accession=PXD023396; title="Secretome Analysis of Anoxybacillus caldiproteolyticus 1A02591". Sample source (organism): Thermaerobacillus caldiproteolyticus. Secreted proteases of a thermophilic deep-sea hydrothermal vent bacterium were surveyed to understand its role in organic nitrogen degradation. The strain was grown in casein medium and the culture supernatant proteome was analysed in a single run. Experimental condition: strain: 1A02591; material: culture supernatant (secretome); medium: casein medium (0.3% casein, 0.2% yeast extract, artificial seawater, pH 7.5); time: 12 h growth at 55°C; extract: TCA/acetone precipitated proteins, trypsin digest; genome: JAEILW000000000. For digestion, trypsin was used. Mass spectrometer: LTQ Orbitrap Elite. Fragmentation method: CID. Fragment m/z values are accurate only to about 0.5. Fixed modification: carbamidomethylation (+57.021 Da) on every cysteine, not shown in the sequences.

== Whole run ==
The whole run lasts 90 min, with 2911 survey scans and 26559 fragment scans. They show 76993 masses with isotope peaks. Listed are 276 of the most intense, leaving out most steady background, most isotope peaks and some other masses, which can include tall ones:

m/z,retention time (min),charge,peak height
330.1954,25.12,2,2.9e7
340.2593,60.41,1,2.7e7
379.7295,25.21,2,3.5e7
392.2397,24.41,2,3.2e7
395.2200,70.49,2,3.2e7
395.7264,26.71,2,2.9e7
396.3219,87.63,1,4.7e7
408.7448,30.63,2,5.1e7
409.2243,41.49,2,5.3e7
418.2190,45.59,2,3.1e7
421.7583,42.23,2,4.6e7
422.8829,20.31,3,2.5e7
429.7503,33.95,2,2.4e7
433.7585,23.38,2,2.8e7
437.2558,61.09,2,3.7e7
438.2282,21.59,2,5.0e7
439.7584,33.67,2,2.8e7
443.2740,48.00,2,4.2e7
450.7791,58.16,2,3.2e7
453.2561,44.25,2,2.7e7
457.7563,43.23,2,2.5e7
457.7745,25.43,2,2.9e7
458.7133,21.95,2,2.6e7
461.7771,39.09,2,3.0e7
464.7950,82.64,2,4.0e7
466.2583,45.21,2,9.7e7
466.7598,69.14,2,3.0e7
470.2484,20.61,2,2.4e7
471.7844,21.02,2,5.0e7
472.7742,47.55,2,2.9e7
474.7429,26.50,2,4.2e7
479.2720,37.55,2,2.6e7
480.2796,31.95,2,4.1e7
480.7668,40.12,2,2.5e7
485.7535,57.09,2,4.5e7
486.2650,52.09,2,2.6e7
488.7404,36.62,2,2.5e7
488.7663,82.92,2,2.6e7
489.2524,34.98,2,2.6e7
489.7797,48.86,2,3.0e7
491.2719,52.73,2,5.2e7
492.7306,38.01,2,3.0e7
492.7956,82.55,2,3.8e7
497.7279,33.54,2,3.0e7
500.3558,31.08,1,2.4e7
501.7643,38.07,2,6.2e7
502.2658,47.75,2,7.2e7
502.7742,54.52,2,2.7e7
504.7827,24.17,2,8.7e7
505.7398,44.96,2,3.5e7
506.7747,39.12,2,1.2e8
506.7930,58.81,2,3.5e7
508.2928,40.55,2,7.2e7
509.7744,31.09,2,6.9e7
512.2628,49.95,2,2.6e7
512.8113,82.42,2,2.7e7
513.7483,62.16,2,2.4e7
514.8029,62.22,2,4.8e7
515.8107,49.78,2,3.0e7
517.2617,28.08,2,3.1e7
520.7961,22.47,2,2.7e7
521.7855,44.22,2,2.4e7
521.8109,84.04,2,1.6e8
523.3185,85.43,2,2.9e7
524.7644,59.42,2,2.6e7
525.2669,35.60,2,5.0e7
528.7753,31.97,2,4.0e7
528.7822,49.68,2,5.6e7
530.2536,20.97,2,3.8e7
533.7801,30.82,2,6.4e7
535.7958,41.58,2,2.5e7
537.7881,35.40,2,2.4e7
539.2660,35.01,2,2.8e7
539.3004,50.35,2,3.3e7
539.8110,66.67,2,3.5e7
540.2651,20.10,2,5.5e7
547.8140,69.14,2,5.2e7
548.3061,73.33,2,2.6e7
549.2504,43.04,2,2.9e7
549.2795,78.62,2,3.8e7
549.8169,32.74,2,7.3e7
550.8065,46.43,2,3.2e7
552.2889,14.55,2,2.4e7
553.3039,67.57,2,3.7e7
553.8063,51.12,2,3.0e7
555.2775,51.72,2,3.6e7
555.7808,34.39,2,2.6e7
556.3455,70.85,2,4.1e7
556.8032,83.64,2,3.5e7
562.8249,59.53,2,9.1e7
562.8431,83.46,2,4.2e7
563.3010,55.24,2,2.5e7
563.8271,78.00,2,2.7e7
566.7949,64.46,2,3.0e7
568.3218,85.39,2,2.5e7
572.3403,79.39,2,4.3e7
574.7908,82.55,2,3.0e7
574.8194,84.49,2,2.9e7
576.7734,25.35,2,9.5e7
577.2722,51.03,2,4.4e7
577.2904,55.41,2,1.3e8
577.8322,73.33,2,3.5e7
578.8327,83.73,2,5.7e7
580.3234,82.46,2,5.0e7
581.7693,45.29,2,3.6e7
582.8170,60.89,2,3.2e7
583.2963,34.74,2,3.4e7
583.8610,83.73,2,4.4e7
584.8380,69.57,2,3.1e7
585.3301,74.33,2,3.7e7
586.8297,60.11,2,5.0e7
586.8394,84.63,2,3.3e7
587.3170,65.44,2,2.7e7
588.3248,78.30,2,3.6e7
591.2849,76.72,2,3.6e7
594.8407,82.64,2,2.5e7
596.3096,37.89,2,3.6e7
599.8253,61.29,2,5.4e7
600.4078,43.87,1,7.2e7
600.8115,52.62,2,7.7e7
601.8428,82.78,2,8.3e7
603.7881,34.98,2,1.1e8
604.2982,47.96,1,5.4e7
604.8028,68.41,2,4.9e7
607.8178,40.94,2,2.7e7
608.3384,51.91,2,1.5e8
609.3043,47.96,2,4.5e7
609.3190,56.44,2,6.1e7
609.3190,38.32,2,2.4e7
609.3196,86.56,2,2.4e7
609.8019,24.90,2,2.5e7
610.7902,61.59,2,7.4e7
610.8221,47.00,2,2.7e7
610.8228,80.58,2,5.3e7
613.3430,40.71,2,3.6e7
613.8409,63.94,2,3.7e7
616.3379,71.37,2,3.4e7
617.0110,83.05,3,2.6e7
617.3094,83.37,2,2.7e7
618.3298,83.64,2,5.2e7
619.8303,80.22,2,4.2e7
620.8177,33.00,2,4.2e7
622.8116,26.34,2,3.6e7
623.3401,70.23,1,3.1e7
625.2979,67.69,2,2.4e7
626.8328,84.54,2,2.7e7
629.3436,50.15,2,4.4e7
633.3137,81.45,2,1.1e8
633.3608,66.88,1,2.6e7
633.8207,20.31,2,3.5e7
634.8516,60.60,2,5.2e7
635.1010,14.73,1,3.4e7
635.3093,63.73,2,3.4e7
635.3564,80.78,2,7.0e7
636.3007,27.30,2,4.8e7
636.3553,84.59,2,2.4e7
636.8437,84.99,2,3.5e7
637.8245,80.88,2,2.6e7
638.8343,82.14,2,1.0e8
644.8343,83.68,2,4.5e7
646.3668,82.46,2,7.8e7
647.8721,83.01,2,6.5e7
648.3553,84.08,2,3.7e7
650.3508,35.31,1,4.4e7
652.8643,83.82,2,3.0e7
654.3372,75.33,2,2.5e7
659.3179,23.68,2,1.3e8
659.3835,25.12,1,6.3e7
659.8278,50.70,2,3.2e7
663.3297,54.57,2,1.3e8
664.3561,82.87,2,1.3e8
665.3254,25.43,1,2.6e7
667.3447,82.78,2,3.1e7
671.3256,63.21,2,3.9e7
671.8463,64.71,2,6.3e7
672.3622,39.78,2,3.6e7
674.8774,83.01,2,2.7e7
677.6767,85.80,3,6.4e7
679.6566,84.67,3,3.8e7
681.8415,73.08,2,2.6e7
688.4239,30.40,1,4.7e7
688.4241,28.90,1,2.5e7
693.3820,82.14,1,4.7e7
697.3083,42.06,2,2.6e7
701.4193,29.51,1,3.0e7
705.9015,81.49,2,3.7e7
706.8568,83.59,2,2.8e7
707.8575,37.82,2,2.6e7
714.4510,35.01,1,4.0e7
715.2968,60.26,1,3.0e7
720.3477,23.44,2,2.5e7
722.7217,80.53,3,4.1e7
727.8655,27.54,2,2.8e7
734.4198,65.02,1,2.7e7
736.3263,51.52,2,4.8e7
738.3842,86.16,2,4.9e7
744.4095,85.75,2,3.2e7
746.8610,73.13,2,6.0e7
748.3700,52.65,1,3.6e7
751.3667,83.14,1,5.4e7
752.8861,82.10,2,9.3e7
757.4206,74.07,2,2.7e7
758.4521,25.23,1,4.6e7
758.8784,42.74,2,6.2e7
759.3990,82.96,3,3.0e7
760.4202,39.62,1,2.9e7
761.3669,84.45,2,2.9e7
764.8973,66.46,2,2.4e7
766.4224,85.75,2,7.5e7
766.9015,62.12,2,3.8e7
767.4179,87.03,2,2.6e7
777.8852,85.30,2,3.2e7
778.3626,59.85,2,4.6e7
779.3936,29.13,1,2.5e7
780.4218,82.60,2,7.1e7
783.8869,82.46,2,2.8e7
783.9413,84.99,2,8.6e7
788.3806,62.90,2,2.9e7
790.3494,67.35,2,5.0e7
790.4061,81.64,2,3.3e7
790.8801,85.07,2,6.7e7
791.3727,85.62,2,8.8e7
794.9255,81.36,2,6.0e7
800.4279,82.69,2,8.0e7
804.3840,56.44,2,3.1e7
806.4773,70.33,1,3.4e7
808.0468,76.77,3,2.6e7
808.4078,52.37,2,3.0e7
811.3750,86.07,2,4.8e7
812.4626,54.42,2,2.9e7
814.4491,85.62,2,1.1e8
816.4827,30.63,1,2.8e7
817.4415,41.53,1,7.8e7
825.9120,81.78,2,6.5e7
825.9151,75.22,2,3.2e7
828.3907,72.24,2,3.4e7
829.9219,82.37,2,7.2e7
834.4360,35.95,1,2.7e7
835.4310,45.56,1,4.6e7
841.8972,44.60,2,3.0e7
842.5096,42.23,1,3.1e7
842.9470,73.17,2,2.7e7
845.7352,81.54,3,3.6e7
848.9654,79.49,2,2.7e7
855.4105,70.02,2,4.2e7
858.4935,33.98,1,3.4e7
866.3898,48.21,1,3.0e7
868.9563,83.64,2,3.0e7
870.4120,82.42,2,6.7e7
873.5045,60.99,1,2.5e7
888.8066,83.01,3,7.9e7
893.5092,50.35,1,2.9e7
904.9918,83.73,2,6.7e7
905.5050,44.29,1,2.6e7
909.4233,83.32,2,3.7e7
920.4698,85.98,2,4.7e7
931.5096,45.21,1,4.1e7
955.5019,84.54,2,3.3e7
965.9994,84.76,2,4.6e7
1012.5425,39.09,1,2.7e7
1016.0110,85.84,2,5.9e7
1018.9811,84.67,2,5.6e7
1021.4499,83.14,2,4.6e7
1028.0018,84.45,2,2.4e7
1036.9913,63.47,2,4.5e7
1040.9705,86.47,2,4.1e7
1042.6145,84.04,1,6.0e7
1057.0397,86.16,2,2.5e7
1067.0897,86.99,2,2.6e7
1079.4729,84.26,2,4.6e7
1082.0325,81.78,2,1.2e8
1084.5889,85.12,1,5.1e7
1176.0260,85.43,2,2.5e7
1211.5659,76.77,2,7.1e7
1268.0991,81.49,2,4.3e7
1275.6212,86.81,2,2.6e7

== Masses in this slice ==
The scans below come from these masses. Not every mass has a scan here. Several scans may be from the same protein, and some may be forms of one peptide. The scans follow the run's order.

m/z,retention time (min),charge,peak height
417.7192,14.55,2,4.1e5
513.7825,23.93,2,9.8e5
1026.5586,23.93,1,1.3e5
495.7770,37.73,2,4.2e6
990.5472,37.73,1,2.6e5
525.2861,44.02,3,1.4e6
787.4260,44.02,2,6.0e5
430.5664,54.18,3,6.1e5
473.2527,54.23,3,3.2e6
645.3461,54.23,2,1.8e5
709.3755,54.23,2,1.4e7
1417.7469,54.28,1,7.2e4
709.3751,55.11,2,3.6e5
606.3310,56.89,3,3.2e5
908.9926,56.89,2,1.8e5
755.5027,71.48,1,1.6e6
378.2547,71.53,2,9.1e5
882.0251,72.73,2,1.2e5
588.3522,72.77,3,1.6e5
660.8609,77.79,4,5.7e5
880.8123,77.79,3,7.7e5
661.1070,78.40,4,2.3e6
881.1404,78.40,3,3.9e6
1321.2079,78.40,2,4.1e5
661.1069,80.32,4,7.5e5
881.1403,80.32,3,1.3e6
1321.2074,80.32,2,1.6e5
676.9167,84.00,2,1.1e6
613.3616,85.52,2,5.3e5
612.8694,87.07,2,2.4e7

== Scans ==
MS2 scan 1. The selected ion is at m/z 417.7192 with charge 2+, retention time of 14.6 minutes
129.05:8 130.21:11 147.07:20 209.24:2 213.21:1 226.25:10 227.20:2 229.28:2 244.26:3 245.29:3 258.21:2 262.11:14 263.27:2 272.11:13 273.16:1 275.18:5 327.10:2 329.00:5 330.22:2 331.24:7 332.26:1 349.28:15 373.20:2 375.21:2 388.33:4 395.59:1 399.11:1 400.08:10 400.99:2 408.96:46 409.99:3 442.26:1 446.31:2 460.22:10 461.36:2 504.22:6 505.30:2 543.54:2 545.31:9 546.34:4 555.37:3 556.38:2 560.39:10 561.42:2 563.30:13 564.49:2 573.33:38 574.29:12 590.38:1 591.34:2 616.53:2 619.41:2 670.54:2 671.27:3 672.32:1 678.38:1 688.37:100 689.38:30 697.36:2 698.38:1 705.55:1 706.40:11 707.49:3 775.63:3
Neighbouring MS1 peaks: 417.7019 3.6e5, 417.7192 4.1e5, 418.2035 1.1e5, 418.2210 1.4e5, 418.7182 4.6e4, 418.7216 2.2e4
Peak identities:
b6	688.37
precursor-H2O++	408.96
b5	573.33
b6 13C	689.38
y1	147.07
y2	262.11
b2	272.11
y5	563.30
b5 13C	574.29
b4	460.22
y5-H2O or a5	545.31
b6-NH3	671.27
b5-H2O	555.37
y5 13C	564.49
b4 13C	461.36
b6-NH3 13C	672.32
Shortlist:
#1 RDTSLDK | 0.99

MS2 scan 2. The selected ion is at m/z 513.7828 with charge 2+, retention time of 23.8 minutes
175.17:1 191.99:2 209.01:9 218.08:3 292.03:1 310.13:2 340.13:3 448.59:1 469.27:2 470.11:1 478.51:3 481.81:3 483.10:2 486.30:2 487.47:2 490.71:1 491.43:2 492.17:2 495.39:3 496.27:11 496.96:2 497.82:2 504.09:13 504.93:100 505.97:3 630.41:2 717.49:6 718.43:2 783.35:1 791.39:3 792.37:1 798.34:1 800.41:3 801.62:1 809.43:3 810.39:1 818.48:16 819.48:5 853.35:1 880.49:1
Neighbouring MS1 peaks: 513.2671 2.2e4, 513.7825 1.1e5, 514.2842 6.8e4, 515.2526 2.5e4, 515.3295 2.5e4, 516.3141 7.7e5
Peak identities:
precursor-H2O++	504.93
y8	818.48
b2	209.01
y7	717.49
y8 13C	819.48
y9++	478.51
y2	218.08
b8-H2O	791.39
b8	809.43
y8-H2O	800.41
b3	310.13
y9-H2O++	469.27
y7 13C	718.43
b5-H2O	492.17
b8 13C	810.39
b9	880.49
b8-H2O 13C	792.37
Shortlist:
#1 AHTSIAVEAK | 0.99

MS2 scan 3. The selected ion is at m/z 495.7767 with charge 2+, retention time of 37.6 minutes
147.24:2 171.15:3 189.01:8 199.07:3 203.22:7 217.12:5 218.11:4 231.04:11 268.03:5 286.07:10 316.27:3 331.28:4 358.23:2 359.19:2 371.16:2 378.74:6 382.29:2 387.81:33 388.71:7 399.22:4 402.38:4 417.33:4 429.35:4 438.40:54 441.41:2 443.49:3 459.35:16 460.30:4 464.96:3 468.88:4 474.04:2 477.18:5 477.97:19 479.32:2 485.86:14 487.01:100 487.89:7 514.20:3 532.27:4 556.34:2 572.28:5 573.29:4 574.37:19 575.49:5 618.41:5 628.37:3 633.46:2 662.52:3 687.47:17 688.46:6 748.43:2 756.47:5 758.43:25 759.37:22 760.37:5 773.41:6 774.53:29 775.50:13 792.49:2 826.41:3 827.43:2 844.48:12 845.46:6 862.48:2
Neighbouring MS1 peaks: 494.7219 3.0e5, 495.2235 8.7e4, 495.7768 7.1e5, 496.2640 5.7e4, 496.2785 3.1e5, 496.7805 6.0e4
Peak identities:
precursor-H2O++	487.01
y8++	438.40
y7++	387.81
y7	774.53
y5	574.37
y6	687.47
y4	459.35
y7 13C	775.50
b8	844.48
b3-H2O	286.07
a2	189.01
b7	773.41
y6 13C	688.46
b8 13C	845.46
y5 13C	575.49
b2	217.12
y4 13C	460.30
b5	532.27
b4-H2O	399.22
b4	417.33
y3	331.28
b2-H2O	199.07
b8-H2O	826.41
b5-H2O	514.20
y5-H2O	556.34
y1	147.24
Shortlist:
#1 DTSLDKLAK | 0.99

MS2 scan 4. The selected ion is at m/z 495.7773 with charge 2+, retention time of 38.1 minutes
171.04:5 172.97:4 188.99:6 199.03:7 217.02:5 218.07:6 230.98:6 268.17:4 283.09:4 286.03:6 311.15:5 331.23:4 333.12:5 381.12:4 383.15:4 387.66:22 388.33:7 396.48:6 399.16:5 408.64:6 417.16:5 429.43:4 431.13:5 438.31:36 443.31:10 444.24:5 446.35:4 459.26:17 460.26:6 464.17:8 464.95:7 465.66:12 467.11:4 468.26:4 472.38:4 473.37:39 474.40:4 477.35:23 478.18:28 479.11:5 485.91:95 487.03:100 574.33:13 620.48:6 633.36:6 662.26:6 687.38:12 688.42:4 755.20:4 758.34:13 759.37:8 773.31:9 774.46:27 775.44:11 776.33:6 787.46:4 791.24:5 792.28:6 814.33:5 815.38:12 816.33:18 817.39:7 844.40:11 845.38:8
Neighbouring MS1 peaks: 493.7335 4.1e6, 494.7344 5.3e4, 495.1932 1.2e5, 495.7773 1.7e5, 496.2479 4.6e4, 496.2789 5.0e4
Same precursor as scan 3. Recurring here: that scan's b7, b8, y3, y4, y5, y6, y7 and y8++.
Peak identities:
precursor-H2O++	487.03
y8++	438.31
y7	774.46
y7++ or b7++	387.66
y4	459.26
y5	574.33
y6	687.38
b8	844.40
y7 13C	775.44
b7	773.31
b8 13C	845.38
b2-H2O	199.03
a2	188.99
y4 13C	460.26
y2	218.07
b3-H2O	286.03
b4-H2O	399.16
b4	417.16
b2	217.02
y3	331.23
y6 13C	688.42
Shortlist:
#1 DTSLDKLAK | 0.99

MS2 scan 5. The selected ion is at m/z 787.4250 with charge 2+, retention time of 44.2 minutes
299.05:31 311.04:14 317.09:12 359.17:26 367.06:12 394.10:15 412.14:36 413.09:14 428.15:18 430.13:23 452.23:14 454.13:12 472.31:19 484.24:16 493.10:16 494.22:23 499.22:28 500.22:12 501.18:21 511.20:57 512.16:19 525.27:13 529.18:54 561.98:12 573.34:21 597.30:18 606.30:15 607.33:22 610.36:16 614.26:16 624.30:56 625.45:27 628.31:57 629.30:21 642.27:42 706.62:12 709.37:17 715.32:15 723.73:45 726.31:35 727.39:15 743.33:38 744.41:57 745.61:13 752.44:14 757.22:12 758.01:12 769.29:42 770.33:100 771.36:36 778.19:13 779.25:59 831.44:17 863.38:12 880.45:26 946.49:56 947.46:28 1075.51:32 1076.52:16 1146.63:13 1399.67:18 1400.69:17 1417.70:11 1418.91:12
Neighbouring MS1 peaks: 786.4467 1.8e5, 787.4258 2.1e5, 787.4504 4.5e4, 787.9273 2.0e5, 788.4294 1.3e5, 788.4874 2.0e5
Peak identities:
y5	628.31
b9	946.49
y12++	723.73
y6	743.33
y6-NH3	726.31
b10	1075.51
y4	499.22
b9 13C	947.46
y7	880.45
y5 13C	629.30
y3	428.15
b13	1399.67
b13 13C	1400.69
b8	831.44
b10 13C	1076.52
y6-NH3 13C	727.39
b5	452.23
b11	1146.63
y7-NH3	863.38
y9++	561.98
y4 13C	500.22
Shortlist:
#1 GAPLLIEHDEAPRR | 0.98

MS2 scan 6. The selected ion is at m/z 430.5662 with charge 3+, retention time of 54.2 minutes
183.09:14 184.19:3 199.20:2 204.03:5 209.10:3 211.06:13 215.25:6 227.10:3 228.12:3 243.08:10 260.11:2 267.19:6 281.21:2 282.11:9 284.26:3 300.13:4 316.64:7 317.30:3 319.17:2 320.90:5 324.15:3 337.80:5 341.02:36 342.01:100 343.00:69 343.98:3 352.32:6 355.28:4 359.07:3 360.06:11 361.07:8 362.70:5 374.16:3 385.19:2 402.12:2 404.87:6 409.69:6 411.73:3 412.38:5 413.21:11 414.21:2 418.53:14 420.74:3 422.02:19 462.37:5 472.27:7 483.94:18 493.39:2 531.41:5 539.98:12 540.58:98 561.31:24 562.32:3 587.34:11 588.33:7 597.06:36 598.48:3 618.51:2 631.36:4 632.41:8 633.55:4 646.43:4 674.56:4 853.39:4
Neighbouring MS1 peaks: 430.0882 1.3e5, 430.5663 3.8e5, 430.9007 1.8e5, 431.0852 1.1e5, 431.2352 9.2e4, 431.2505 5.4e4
Peak identities:
y9++	540.58
y10++	597.06
y8++	483.94
a2	183.09
b2	211.06
y5	587.34
y4	472.27
y6++	362.70
y7	853.39
b3	324.15
Shortlist:
#1 PLLIEHDEAPR | 0.99

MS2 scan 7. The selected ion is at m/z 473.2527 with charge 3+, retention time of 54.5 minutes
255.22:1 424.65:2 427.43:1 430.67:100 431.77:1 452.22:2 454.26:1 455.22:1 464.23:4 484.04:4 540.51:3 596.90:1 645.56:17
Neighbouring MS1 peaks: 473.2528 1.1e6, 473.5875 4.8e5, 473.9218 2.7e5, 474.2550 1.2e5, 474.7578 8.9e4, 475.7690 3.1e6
Compared with scan 6, this peptide measures about 128.06 Da heavier. Shared peaks include that scan's y8++ and y9++. Shifted by that mass: scan 6's b3 to 452.22 (b5 here).
Peak identities:
y11+++	430.67
y11++	645.56
y8++	484.04
y9++	540.51
b5	452.22
Shortlist:
#1 GAPLLIEHDEAPR | 0.90

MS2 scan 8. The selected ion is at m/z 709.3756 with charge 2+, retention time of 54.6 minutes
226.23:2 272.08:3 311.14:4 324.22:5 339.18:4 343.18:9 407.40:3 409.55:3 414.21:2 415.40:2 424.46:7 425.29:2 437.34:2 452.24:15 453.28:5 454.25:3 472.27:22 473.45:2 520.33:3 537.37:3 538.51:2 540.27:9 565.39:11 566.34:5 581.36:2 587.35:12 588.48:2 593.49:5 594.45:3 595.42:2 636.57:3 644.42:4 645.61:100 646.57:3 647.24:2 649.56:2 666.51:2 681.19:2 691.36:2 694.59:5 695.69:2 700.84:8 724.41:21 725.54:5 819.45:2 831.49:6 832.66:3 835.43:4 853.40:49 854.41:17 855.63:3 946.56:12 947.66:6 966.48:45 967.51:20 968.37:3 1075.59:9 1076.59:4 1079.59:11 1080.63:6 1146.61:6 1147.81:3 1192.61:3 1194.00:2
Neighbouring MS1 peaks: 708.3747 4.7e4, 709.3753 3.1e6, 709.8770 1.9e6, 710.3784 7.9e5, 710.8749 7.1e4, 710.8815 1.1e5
The same neutral mass as scan 7, at another charge and at about the same time. Recurring here: scan 7's b5, y9++ and y11++.
Peak identities:
y11++	645.61
y7	853.40
y8	966.48
y4	472.27
y6	724.41
y8 13C	967.51
y7 13C	854.41
b5	452.24
b9	946.56
y5	587.35
y9	1079.59
b6	565.39
y3	343.18
b10	1075.59
y9++	540.27
a5	424.46
b11	1146.61
y9 13C	1080.63
b8	831.49
b9 13C	947.66
y6 13C	725.54
b6 13C	566.34
b5 13C	453.28
b10 13C	1076.59
y7-H2O	835.43
a4	311.14
b4	339.18
y2	272.08
b11 13C	1147.81
a6	537.37
y10	1192.61
b8 13C	832.66
y4 13C	473.45
a7	666.51
y5 13C	588.48
Shortlist:
#1 GAPLLIEHDEAPR | 0.99

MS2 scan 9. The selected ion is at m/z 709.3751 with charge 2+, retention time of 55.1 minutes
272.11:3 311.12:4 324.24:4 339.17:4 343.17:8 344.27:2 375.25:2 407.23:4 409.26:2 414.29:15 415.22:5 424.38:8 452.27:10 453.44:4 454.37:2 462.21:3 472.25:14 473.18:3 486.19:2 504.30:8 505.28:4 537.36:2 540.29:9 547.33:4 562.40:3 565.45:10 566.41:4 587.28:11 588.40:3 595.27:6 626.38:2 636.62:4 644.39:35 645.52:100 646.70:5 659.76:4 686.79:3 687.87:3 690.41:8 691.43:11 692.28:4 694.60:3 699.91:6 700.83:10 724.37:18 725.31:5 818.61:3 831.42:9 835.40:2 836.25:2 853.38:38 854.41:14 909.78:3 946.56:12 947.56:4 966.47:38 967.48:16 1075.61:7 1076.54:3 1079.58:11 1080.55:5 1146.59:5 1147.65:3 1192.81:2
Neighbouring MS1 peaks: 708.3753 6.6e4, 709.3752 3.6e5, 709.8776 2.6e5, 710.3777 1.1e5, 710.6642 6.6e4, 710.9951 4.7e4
The same neutral mass as scan 7, in a different charge state. Recurring here: that scan's b5, y9++ and y11++.
Peak identities:
y11++	645.52
y7	853.38
y8	966.47
y6	724.37
y8 13C	967.48
y7 13C	854.41
y4	472.25
b9	946.56
y9	1079.58
y5	587.28
b5	452.27
b6	565.45
b8	831.42
y9++	540.29
y3	343.17
a5	424.38
b10	1075.61
y9 13C	1080.55
b11	1146.59
y6 13C	725.31
b9 13C	947.56
b5 13C	453.44
b6 13C	566.41
b4	339.17
a4	311.12
b6-H2O	547.33
y2	272.11
y4 13C	473.18
y5 13C	588.40
b11 13C	1147.65
b10 13C	1076.54
y7-H2O	835.40
a6	537.36
Shortlist:
#1 GAPLLIEHDEAPR | 0.99

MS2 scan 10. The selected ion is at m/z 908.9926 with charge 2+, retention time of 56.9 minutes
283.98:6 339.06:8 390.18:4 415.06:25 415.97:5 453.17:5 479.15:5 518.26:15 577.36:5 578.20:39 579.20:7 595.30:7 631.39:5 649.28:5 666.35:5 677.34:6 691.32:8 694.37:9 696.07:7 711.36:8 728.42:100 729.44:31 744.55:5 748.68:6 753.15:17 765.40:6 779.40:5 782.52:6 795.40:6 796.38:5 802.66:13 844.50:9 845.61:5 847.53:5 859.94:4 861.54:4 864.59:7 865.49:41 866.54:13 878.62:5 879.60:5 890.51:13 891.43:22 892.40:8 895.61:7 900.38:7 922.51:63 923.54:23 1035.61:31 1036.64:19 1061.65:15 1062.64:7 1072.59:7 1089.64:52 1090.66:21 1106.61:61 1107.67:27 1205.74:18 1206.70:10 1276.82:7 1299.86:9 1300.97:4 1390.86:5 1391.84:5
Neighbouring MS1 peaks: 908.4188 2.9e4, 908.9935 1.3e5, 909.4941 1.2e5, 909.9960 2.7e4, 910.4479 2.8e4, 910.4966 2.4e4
Peak identities:
y8	728.42
y10	922.51
y12	1106.61
b12	1089.64
y9	865.49
y11	1035.61
y8 13C	729.44
y12 13C	1107.67
y10 13C	923.54
b12 13C	1090.66
y11 13C	1036.64
y13	1205.74
y17++	753.15
a12	1061.65
y6	518.26
y9 13C	866.54
y18++	802.66
y13 13C	1206.70
b14	1299.86
b8-NH3	694.37
b8	711.36
b7-NH3	595.30
y16++	696.07
b12-NH3	1072.59
y14	1276.82
b10	895.61
b9	782.52
b9-NH3	765.40
y16	1390.86
b10-NH3	878.62
y7	631.39
y16 13C	1391.84
y9-H2O	847.53
b14 13C	1300.97
y4	390.18
Shortlist:
#1 VNVNGGAVALGHPIGASGAR | 0.99

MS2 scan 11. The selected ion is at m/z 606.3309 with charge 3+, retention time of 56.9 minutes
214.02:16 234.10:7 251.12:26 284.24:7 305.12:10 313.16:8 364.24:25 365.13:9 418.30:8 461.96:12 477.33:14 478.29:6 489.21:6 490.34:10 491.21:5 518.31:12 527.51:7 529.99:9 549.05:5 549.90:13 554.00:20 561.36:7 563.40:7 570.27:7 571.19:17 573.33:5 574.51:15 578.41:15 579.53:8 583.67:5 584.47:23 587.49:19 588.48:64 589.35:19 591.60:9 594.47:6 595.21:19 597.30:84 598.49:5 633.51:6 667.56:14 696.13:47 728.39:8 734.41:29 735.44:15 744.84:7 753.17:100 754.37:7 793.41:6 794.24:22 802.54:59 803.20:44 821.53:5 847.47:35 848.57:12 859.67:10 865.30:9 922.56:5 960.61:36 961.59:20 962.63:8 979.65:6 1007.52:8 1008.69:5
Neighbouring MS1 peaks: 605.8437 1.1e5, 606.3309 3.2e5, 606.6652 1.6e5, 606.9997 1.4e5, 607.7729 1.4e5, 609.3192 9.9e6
The same neutral mass as scan 10, in a different charge state and at about the same time. The peaks in common include scan 10's y8, y9, y10, y16++, y17++ and y18++.
Peak identities:
y17++	753.17
y18++	802.54
y16++	696.13
y9-H2O	847.47
y12++	554.00
b2	214.02
y15++	667.56
y10++	461.96
y9-H2O 13C	848.57
y6 or y11++	518.31
y19++	859.67
y9	865.30
y8	728.39
b3	313.16
y10	922.56
Shortlist:
#1 VNVNGGAVALGHPIGASGAR | 0.99

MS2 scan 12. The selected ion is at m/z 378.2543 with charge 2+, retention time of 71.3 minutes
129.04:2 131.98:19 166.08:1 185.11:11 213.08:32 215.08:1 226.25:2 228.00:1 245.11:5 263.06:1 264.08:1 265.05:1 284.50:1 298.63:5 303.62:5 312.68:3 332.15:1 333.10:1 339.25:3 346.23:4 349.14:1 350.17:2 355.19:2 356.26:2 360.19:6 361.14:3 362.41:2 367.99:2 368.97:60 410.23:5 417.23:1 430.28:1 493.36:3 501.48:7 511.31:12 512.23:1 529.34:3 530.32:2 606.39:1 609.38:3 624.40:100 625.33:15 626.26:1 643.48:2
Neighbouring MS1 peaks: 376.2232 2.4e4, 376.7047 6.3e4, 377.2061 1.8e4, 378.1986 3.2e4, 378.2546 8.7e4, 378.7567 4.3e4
Peak identities:
b6	624.40
precursor-H2O++	368.97
y1	131.98
b6 13C	625.33
b5	511.31
b4	410.23
y2	245.11
y3	346.23
b5-H2O	493.36
y6-H2O	609.38
b3	339.25
b2	226.25
b5 13C	512.23
Shortlist:
#1 KPLATIL | 0.99

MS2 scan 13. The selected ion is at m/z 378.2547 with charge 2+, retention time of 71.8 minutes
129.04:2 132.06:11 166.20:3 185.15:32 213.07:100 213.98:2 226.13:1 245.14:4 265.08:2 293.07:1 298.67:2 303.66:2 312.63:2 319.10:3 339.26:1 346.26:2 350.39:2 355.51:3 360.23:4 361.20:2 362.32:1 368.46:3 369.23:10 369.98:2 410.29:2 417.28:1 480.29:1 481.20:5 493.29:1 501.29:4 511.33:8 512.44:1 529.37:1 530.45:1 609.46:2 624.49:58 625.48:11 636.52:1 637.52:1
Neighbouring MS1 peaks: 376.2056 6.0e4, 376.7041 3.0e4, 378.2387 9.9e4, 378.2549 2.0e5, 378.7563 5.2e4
Same precursor as scan 12. Recurring here: that scan's b4, b5, b6, y1, y2 and y3.
Peak identities:
b6	624.49
b6 13C	625.48
y1	132.06
precursor-H2O++	369.23
b5	511.33
y2	245.14
y6-H2O	609.46
b4	410.29
y3	346.26
Shortlist:
#1 KPLATIL | 0.99

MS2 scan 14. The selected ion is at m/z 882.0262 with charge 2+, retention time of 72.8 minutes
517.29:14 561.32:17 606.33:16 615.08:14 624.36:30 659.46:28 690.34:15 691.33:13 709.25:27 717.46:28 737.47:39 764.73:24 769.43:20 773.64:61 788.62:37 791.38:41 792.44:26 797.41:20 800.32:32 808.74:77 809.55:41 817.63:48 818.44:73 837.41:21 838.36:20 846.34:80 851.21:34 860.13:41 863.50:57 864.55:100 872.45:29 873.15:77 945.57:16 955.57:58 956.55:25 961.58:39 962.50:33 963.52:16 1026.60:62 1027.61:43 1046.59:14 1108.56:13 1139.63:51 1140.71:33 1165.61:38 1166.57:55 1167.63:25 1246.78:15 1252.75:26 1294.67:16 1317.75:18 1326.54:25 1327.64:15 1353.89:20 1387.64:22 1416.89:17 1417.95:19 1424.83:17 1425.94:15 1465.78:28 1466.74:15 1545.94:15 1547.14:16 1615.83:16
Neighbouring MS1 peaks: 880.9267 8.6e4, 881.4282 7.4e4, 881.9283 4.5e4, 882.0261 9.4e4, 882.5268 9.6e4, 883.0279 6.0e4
Relative to scan 2, the neutral mass is about 736.49 Da heavier. Recurring here: that scan's y7 and y8. Moved by the same mass: that scan's b2 to 945.57 (b9 here), b3 to 1046.59 (b10 here), b8 to 1545.94 (b15 here).
Peak identities:
precursor-H2O++	873.15
y8	818.44
y10	1026.60
b15++	773.64
y9	955.57
y11	1139.63
y10 13C	1027.61
b7	737.47
y11 13C	1140.71
b6	624.36
b13++	659.46
y7	717.46
y12	1252.75
y9 13C	956.55
y13	1353.89
y15++	769.43
b13	1317.75
y14	1424.83
b14	1416.89
y11-H2O++	561.32
b6-H2O	606.33
b9	945.57
y14 13C	1425.94
b15	1545.94
b12	1246.78
y5	517.29
b10	1046.59
Shortlist:
#1 KPLATILAHTSIAVEAK | 0.99

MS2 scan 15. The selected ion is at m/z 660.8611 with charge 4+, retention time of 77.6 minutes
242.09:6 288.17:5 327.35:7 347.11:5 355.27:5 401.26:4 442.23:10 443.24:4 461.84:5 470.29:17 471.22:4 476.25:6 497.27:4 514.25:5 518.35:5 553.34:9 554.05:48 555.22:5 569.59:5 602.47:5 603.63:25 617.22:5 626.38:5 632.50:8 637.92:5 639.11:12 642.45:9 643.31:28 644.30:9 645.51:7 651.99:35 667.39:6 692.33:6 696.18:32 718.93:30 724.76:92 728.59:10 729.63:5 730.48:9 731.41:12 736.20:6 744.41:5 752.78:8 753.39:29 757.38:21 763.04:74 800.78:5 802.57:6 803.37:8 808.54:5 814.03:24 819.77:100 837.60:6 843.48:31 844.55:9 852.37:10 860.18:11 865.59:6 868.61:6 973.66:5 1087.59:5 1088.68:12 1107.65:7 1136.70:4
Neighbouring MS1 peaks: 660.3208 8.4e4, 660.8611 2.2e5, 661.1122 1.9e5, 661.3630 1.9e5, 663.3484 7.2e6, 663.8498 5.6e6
Compared with scan 11, this peptide measures about 823.44 Da heavier. The peaks in common include that scan's y8, y9, y12++, y15++, y17++ and y18++. Moved by the same mass: that scan's b3 to 1136.70 (b11 here).
Peak identities:
y26+++	819.77
y23+++	724.76
y24+++	763.04
y12++	554.05
y16++ or b7	696.18
y27+++	843.48
y17++	753.39
y13++	603.63
b5	470.29
y12-H2O	1088.68
y14++	639.11
b18++	860.18
a5	442.23
y8	728.59
b17++	803.37
b3	242.09
y9	865.59
y18++	802.57
y15++	667.39
b4	355.27
y8 13C	729.63
b11	1136.70
b5 13C	471.22
Shortlist:
#1 IAGLDPEKVNVNGGAVALGHPIGASGAR | 0.99

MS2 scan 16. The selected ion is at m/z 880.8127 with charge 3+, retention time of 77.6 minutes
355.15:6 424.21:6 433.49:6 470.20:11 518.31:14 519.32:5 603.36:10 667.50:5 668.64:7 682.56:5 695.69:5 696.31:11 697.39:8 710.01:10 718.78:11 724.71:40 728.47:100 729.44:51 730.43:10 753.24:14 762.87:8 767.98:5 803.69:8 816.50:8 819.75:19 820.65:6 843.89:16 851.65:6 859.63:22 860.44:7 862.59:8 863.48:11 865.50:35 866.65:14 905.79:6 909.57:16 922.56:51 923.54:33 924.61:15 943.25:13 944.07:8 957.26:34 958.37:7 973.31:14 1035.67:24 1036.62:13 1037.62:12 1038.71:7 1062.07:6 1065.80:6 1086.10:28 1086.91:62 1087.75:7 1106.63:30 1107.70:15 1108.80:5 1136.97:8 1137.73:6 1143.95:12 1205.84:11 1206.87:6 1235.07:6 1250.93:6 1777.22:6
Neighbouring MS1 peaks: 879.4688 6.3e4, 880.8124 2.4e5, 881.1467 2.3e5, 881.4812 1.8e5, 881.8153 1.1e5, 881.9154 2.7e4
Same neutral mass as scan 15, in a different charge state and at about the same time. Shared peaks include scan 15's y8, y9, y13++, y15++, y17++, y23+++, y24+++ and y26+++.
Peak identities:
y8	728.47
y10	922.56
y8 13C	729.44
y23+++	724.71
y9	865.50
b20++	957.26
y12	1106.63
y23++	1086.10
y11	1035.67
y19++	859.63
y26+++	819.75
y12 13C	1107.70
y17++	753.24
y9 13C	866.65
y21++	973.31
y6	518.31
y11 13C	1036.62
y24++	1143.95
b7	696.31
b5	470.20
y13	1205.84
y13++	603.36
y24+++	762.87
b17++	803.69
b22++	1062.07
y9++	433.49
y13 13C	1206.87
b4	355.15
y15++	667.50
b16++	767.98
Shortlist:
#1 IAGLDPEKVNVNGGAVALGHPIGASGAR | 0.99

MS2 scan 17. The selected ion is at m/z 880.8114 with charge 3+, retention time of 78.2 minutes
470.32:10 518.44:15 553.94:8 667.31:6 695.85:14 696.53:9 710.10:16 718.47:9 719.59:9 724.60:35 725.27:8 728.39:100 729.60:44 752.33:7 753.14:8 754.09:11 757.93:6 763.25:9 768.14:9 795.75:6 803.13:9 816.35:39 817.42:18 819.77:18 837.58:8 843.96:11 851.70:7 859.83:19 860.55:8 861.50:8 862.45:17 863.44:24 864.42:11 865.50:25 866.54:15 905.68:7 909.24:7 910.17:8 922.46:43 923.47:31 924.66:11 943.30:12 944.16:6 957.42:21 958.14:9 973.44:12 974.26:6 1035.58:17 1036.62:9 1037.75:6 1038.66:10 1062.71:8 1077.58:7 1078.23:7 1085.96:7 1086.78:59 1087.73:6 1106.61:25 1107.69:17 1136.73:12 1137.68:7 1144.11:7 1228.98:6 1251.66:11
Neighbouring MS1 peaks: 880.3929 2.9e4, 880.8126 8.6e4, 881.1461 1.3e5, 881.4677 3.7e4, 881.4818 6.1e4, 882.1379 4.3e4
Same neutral mass as scan 15, at another charge. The peaks in common include that scan's b11, y8, y9, y12++, y15++, y17++, y23+++ and y26+++.
Peak identities:
y8	728.39
y10	922.46
y23+++	724.60
y12	1106.61
y9	865.50
b18++ or y19++	859.83
y26+++	819.77
y12 13C	1107.69
y11	1035.58
y11++ or y6	518.44
y9 13C	866.54
y16++	695.85
b11	1136.73
b5	470.32
y11 13C	1036.62
b15++	718.47
b16++	768.14
y12++	553.94
y17++	753.14
y23++	1085.96
y20++	909.24
b11 13C	1137.68
y15++	667.31
Shortlist:
#1 IAGLDPEKVNVNGGAVALGHPIGASGAR | 0.99

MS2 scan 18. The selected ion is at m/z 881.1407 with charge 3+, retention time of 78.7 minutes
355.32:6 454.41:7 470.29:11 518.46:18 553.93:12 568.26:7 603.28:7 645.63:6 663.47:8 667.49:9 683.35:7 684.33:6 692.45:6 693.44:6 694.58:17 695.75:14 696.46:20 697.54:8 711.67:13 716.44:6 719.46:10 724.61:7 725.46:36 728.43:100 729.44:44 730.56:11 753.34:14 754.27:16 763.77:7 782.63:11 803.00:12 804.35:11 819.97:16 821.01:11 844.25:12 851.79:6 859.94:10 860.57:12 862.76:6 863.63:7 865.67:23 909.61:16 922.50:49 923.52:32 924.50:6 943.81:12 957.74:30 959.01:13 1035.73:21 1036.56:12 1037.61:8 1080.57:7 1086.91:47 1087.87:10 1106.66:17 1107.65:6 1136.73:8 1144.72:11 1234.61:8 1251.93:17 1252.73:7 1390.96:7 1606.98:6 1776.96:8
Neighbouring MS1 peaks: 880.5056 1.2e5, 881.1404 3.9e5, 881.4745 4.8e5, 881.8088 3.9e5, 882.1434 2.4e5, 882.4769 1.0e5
Against scan 16, this peptide measures about 0.98 Da heavier. The peaks in common include that scan's y9, y10, y11, y12, y15++, y17++, y19++ and y26+++.
Peak identities:
y8	728.43
y10	922.50
y23++	1086.91
y8 13C	729.44
b20++	957.74
y9	865.67
y11	1035.73
b7	696.46
y6	518.46
y12	1106.66
b12	1251.93
y20++	909.61
y26+++	819.97
y17++	753.34
y11 13C	1036.56
y12++	553.93
y18++	803.00
b17++	804.35
b5	470.29
y19++	859.94
y15++	667.49
b11	1136.73
b27++ or b12-NH3	1234.61
b7 13C	697.54
b19	1776.96
y16	1390.96
b12 13C	1252.73
b14++	683.35
y12 13C	1107.65
b4	355.32
b17	1606.98
Shortlist:
#1 IAGLDPEKVNVN[Deamidated]GGAVALGHPIGASGAR | 0.99

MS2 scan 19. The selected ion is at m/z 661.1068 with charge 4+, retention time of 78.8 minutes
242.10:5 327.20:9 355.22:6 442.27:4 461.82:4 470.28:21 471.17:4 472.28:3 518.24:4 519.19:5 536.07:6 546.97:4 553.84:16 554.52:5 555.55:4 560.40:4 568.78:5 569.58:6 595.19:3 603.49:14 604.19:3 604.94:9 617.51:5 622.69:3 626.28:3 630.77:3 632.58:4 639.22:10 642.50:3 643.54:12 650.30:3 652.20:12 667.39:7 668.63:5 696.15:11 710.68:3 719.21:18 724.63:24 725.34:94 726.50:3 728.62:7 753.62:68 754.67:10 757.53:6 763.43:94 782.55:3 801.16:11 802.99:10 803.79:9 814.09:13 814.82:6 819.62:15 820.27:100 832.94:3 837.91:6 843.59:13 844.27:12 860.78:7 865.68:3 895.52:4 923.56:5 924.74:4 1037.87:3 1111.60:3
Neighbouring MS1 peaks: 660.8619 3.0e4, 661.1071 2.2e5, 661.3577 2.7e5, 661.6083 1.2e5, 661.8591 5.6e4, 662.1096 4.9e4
The same neutral mass as scan 18, at another charge and at about the same time. Recurring here: scan 18's b4, b5, y6, y12++, y15++, y17++ and y18++.
Peak identities:
y24+++	763.43
y17++	753.62
b5	470.28
b15++	719.21
y12++	553.84
y13++	603.49
y27+++	843.59
y25+++	801.16
y16++	696.15
y14++	639.22
y18++	802.99
a4	327.20
y15++	667.39
b4	355.22
b9	923.56
b3	242.10
b5 13C	471.17
y6	518.24
Shortlist:
#1 IAGLDPEKVNVN[Deamidated]GGAVALGHPIGASGAR | 0.95

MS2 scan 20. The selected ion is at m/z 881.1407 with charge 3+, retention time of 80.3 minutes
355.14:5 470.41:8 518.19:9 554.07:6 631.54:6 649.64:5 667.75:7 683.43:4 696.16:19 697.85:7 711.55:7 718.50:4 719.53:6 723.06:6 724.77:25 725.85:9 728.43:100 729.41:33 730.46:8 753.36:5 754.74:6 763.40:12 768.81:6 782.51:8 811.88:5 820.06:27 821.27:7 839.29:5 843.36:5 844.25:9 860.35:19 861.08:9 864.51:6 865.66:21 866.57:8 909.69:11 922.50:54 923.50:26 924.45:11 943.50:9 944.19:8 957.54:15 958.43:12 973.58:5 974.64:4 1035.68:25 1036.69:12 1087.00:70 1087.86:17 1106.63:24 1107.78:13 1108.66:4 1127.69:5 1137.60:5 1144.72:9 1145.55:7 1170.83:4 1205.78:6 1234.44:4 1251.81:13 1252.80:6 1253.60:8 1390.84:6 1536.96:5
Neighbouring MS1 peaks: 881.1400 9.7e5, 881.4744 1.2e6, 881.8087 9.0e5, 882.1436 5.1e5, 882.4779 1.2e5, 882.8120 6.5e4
Same precursor as scan 18, but 2 min later. Recurring here: scan 18's y11, y12, y12++, y16, y17++, y20++, y23++ and y26+++.
Peak identities:
y8	728.43
y23++	1087.00
y10	922.50
y8 13C	729.41
y26+++	820.06
y23+++	724.77
y11	1035.68
y12	1106.63
y9	865.66
y19++ or b18++	860.35
y16++	696.16
b20++	957.54
b12	1251.81
y12 13C	1107.78
y24+++	763.40
y11 13C	1036.69
y20++	909.69
y6	518.19
y9 13C	866.57
b5	470.41
y16	1390.84
b12 13C	1252.80
y12++	554.07
y13	1205.78
y7	631.54
y21++	973.58
b4	355.14
y17++	753.36
b14++	683.43
Shortlist:
#1 IAGLDPEKVNVN[Deamidated]GGAVALGHPIGASGAR | 0.85
#2 IAGLDPEKVN[Deamidated]VNGGAVALGHPIGASGAR | 0.10

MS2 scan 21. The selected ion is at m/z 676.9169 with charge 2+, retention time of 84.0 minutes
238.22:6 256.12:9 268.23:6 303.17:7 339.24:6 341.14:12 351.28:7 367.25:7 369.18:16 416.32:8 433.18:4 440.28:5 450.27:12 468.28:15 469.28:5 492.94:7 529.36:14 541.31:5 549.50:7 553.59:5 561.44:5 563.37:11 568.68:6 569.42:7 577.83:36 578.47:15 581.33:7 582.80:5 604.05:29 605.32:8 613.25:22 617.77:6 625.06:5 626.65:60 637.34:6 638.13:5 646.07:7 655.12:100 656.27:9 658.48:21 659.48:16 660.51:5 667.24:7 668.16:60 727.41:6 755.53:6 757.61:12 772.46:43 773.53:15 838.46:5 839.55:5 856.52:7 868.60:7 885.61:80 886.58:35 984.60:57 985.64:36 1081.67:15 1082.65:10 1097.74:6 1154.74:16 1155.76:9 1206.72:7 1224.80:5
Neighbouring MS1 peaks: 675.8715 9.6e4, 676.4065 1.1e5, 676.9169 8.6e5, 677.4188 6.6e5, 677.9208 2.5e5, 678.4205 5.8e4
Peak identities:
y7	885.61
y11++	626.65
precursor-H2O++	668.16
y8	984.60
y6	772.46
y10++	577.83
y8 13C	985.64
y7 13C	886.58
b11++	604.05
y5	658.48
y10	1154.74
b4	369.18
y6 13C	773.53
b5	468.28
y4	529.36
a4	341.14
b5-H2O	450.27
b6-H2O	563.37
y10 13C	1155.76
b3	256.12
y3	416.32
b6	581.33
y2	303.17
b11	1206.72
y7-NH3	868.60
b4-H2O	351.28
y8++	492.94
y9++	549.50
y9	1097.74
b3-H2O	238.22
y6-NH3	755.53
a5	440.28
b5 13C	469.28
Shortlist:
#1 TPGLVINELLRK | 0.99

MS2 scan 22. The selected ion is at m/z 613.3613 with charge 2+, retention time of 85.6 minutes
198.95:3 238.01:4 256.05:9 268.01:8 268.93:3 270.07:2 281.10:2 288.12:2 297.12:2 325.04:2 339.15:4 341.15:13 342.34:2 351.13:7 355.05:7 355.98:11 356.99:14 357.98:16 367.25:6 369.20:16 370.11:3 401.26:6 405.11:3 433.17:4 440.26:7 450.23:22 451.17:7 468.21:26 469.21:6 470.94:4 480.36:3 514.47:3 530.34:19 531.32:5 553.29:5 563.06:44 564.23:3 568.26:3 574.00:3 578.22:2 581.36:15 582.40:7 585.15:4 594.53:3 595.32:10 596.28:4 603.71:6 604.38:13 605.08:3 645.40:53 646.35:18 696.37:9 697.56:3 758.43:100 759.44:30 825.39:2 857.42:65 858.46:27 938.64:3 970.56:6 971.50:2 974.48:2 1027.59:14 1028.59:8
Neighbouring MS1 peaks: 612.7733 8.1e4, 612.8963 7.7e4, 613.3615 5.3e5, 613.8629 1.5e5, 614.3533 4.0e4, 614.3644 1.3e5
Relative to scan 21, the neutral mass is about 127.11 Da lighter. The peaks in common include that scan's b3, b4, b5 and b6. Shifted by that mass: that scan's y6 to 645.40 (y5 here), y7 to 758.43 (y6 here), y8 to 857.42 (y7 here), y9 to 970.56 (y8 here), y10 to 1027.59 (y9 here).
Peak identities:
y6	758.43
y7	857.42
y5	645.40
y10++	563.06
y6 13C	759.44
y7 13C	858.46
b5	468.21
b5-H2O	450.23
y4	530.34
y5 13C	646.35
b4	369.20
b6	581.36
y9	1027.59
a4	341.15
precursor-H2O++	604.38
b7	696.37
b3	256.05
y9 13C	1028.59
b6 13C	582.40
b4-H2O	351.13
a5	440.26
b5-H2O 13C	451.17
y3	401.26
y8	970.56
b5 13C	469.21
y4 13C	531.32
b3-H2O	238.01
b4 13C	370.11
b7 13C	697.56
b9	938.64
y8 13C	971.50
b8	825.39
y2	288.12
Shortlist:
#1 TPGLVIN[Deamidated]ELLR | 0.99

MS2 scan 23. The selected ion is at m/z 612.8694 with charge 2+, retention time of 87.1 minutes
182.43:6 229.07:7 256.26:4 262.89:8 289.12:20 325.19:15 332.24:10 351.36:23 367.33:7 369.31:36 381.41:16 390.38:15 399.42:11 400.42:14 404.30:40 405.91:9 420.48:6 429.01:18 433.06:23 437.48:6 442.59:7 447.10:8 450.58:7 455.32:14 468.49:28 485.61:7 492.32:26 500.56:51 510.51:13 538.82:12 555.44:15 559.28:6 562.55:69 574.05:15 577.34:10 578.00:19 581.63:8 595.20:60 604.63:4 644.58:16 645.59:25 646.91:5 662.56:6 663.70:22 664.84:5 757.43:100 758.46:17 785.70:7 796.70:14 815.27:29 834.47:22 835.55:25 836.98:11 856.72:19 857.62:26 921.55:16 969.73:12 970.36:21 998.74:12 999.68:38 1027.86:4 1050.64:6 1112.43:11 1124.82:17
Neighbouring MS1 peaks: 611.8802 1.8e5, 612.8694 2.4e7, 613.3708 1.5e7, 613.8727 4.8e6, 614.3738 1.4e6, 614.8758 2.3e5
Relative to scan 22, this peptide measures about 0.98 Da lighter. Recurring here: that scan's b3, b4, b5 and b6.
Peak identities:
y6	757.43
y10++	562.55
b4	369.31
b5	468.49
b4-H2O	351.36
y7	856.72
y7++	429.01
y6 13C	758.46
y5	644.58
y8	969.73
b6	581.63
b5-H2O	450.58
y8++	485.61
b10	1050.64
b3	256.26
Shortlist:
#1 TPGLVINELLR | 0.70
#2 something unlisted | 0.30

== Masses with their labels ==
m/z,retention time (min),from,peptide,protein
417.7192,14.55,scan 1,RDTSLDK,acetyl-CoA C-acetyltransferase (A0A7V9Z5R7)
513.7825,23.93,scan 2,AHTSIAVEAK,acetyl-CoA C-acetyltransferase (A0A7V9Z5R7)
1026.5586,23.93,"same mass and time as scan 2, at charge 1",AHTSIAVEAK,acetyl-CoA C-acetyltransferase (A0A7V9Z5R7)
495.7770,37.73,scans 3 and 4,DTSLDKLAK,acetyl-CoA C-acetyltransferase (A0A7V9Z5R7)
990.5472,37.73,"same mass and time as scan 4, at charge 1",DTSLDKLAK,acetyl-CoA C-acetyltransferase (A0A7V9Z5R7)
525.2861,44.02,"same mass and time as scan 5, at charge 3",GAPLLIEHDEAPRR,acetyl-CoA C-acetyltransferase (A0A7V9Z5R7)
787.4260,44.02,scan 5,GAPLLIEHDEAPRR,acetyl-CoA C-acetyltransferase (A0A7V9Z5R7)
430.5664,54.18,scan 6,PLLIEHDEAPR,acetyl-CoA C-acetyltransferase (A0A7V9Z5R7)
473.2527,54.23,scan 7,GAPLLIEHDEAPR,acetyl-CoA C-acetyltransferase (A0A7V9Z5R7)
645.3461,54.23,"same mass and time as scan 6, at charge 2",PLLIEHDEAPR,acetyl-CoA C-acetyltransferase (A0A7V9Z5R7)
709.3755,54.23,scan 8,GAPLLIEHDEAPR,acetyl-CoA C-acetyltransferase (A0A7V9Z5R7)
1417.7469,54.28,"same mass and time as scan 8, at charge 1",GAPLLIEHDEAPR,acetyl-CoA C-acetyltransferase (A0A7V9Z5R7)
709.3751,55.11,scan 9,GAPLLIEHDEAPR,acetyl-CoA C-acetyltransferase (A0A7V9Z5R7)
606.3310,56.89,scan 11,VNVNGGAVALGHPIGASGAR,acetyl-CoA C-acetyltransferase (A0A7V9Z5R7)
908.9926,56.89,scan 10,VNVNGGAVALGHPIGASGAR,acetyl-CoA C-acetyltransferase (A0A7V9Z5R7)
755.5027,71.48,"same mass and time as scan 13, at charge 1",KPLATIL,acetyl-CoA C-acetyltransferase (A0A7V9Z5R7)
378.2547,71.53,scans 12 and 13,KPLATIL,acetyl-CoA C-acetyltransferase (A0A7V9Z5R7)
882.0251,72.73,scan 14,KPLATILAHTSIAVEAK,acetyl-CoA C-acetyltransferase (A0A7V9Z5R7)
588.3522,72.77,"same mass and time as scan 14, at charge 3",KPLATILAHTSIAVEAK,acetyl-CoA C-acetyltransferase (A0A7V9Z5R7)
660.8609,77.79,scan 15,IAGLDPEKVNVNGGAVALGHPIGASGAR,acetyl-CoA C-acetyltransferase (A0A7V9Z5R7)
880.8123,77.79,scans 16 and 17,IAGLDPEKVNVNGGAVALGHPIGASGAR,acetyl-CoA C-acetyltransferase (A0A7V9Z5R7)
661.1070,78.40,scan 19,IAGLDPEKVNVN[Deamidated]GGAVALGHPIGASGAR,acetyl-CoA C-acetyltransferase (A0A7V9Z5R7)
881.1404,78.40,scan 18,IAGLDPEKVNVN[Deamidated]GGAVALGHPIGASGAR,acetyl-CoA C-acetyltransferase (A0A7V9Z5R7)
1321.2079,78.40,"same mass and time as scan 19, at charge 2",IAGLDPEKVNVN[Deamidated]GGAVALGHPIGASGAR,acetyl-CoA C-acetyltransferase (A0A7V9Z5R7)
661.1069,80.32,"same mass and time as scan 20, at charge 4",IAGLDPEKVNVN[Deamidated]GGAVALGHPIGASGAR (site uncertain),acetyl-CoA C-acetyltransferase (A0A7V9Z5R7)
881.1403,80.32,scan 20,IAGLDPEKVNVN[Deamidated]GGAVALGHPIGASGAR (site uncertain),acetyl-CoA C-acetyltransferase (A0A7V9Z5R7)
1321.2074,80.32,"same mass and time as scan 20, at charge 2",IAGLDPEKVNVN[Deamidated]GGAVALGHPIGASGAR (site uncertain),acetyl-CoA C-acetyltransferase (A0A7V9Z5R7)
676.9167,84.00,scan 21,TPGLVINELLRK,acetyl-CoA C-acetyltransferase (A0A7V9Z5R7)
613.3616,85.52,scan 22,TPGLVIN[Deamidated]ELLR,acetyl-CoA C-acetyltransferase (A0A7V9Z5R7)
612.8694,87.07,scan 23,TPGLVINELLR (uncertain),"acetyl-CoA C-acetyltransferase (A0A7V9Z5R7), if the peptide is right"

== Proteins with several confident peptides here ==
- Scans 1, 2, 3, 4, 5, 6, 7, 8, 9, 10, 11, 12, 13, 14, 15, 16, 17, 18, 19, 20, 21 and 22: 12 peptides of acetyl-CoA C-acetyltransferase (HNR31_001210, A0A7V9Z5R7, Thermaerobacillus caldiproteolyticus). These scans cover residues 209-231, 271-287, 292-303 and 330-357 of its 393 residues. Scan 23 may belong here too.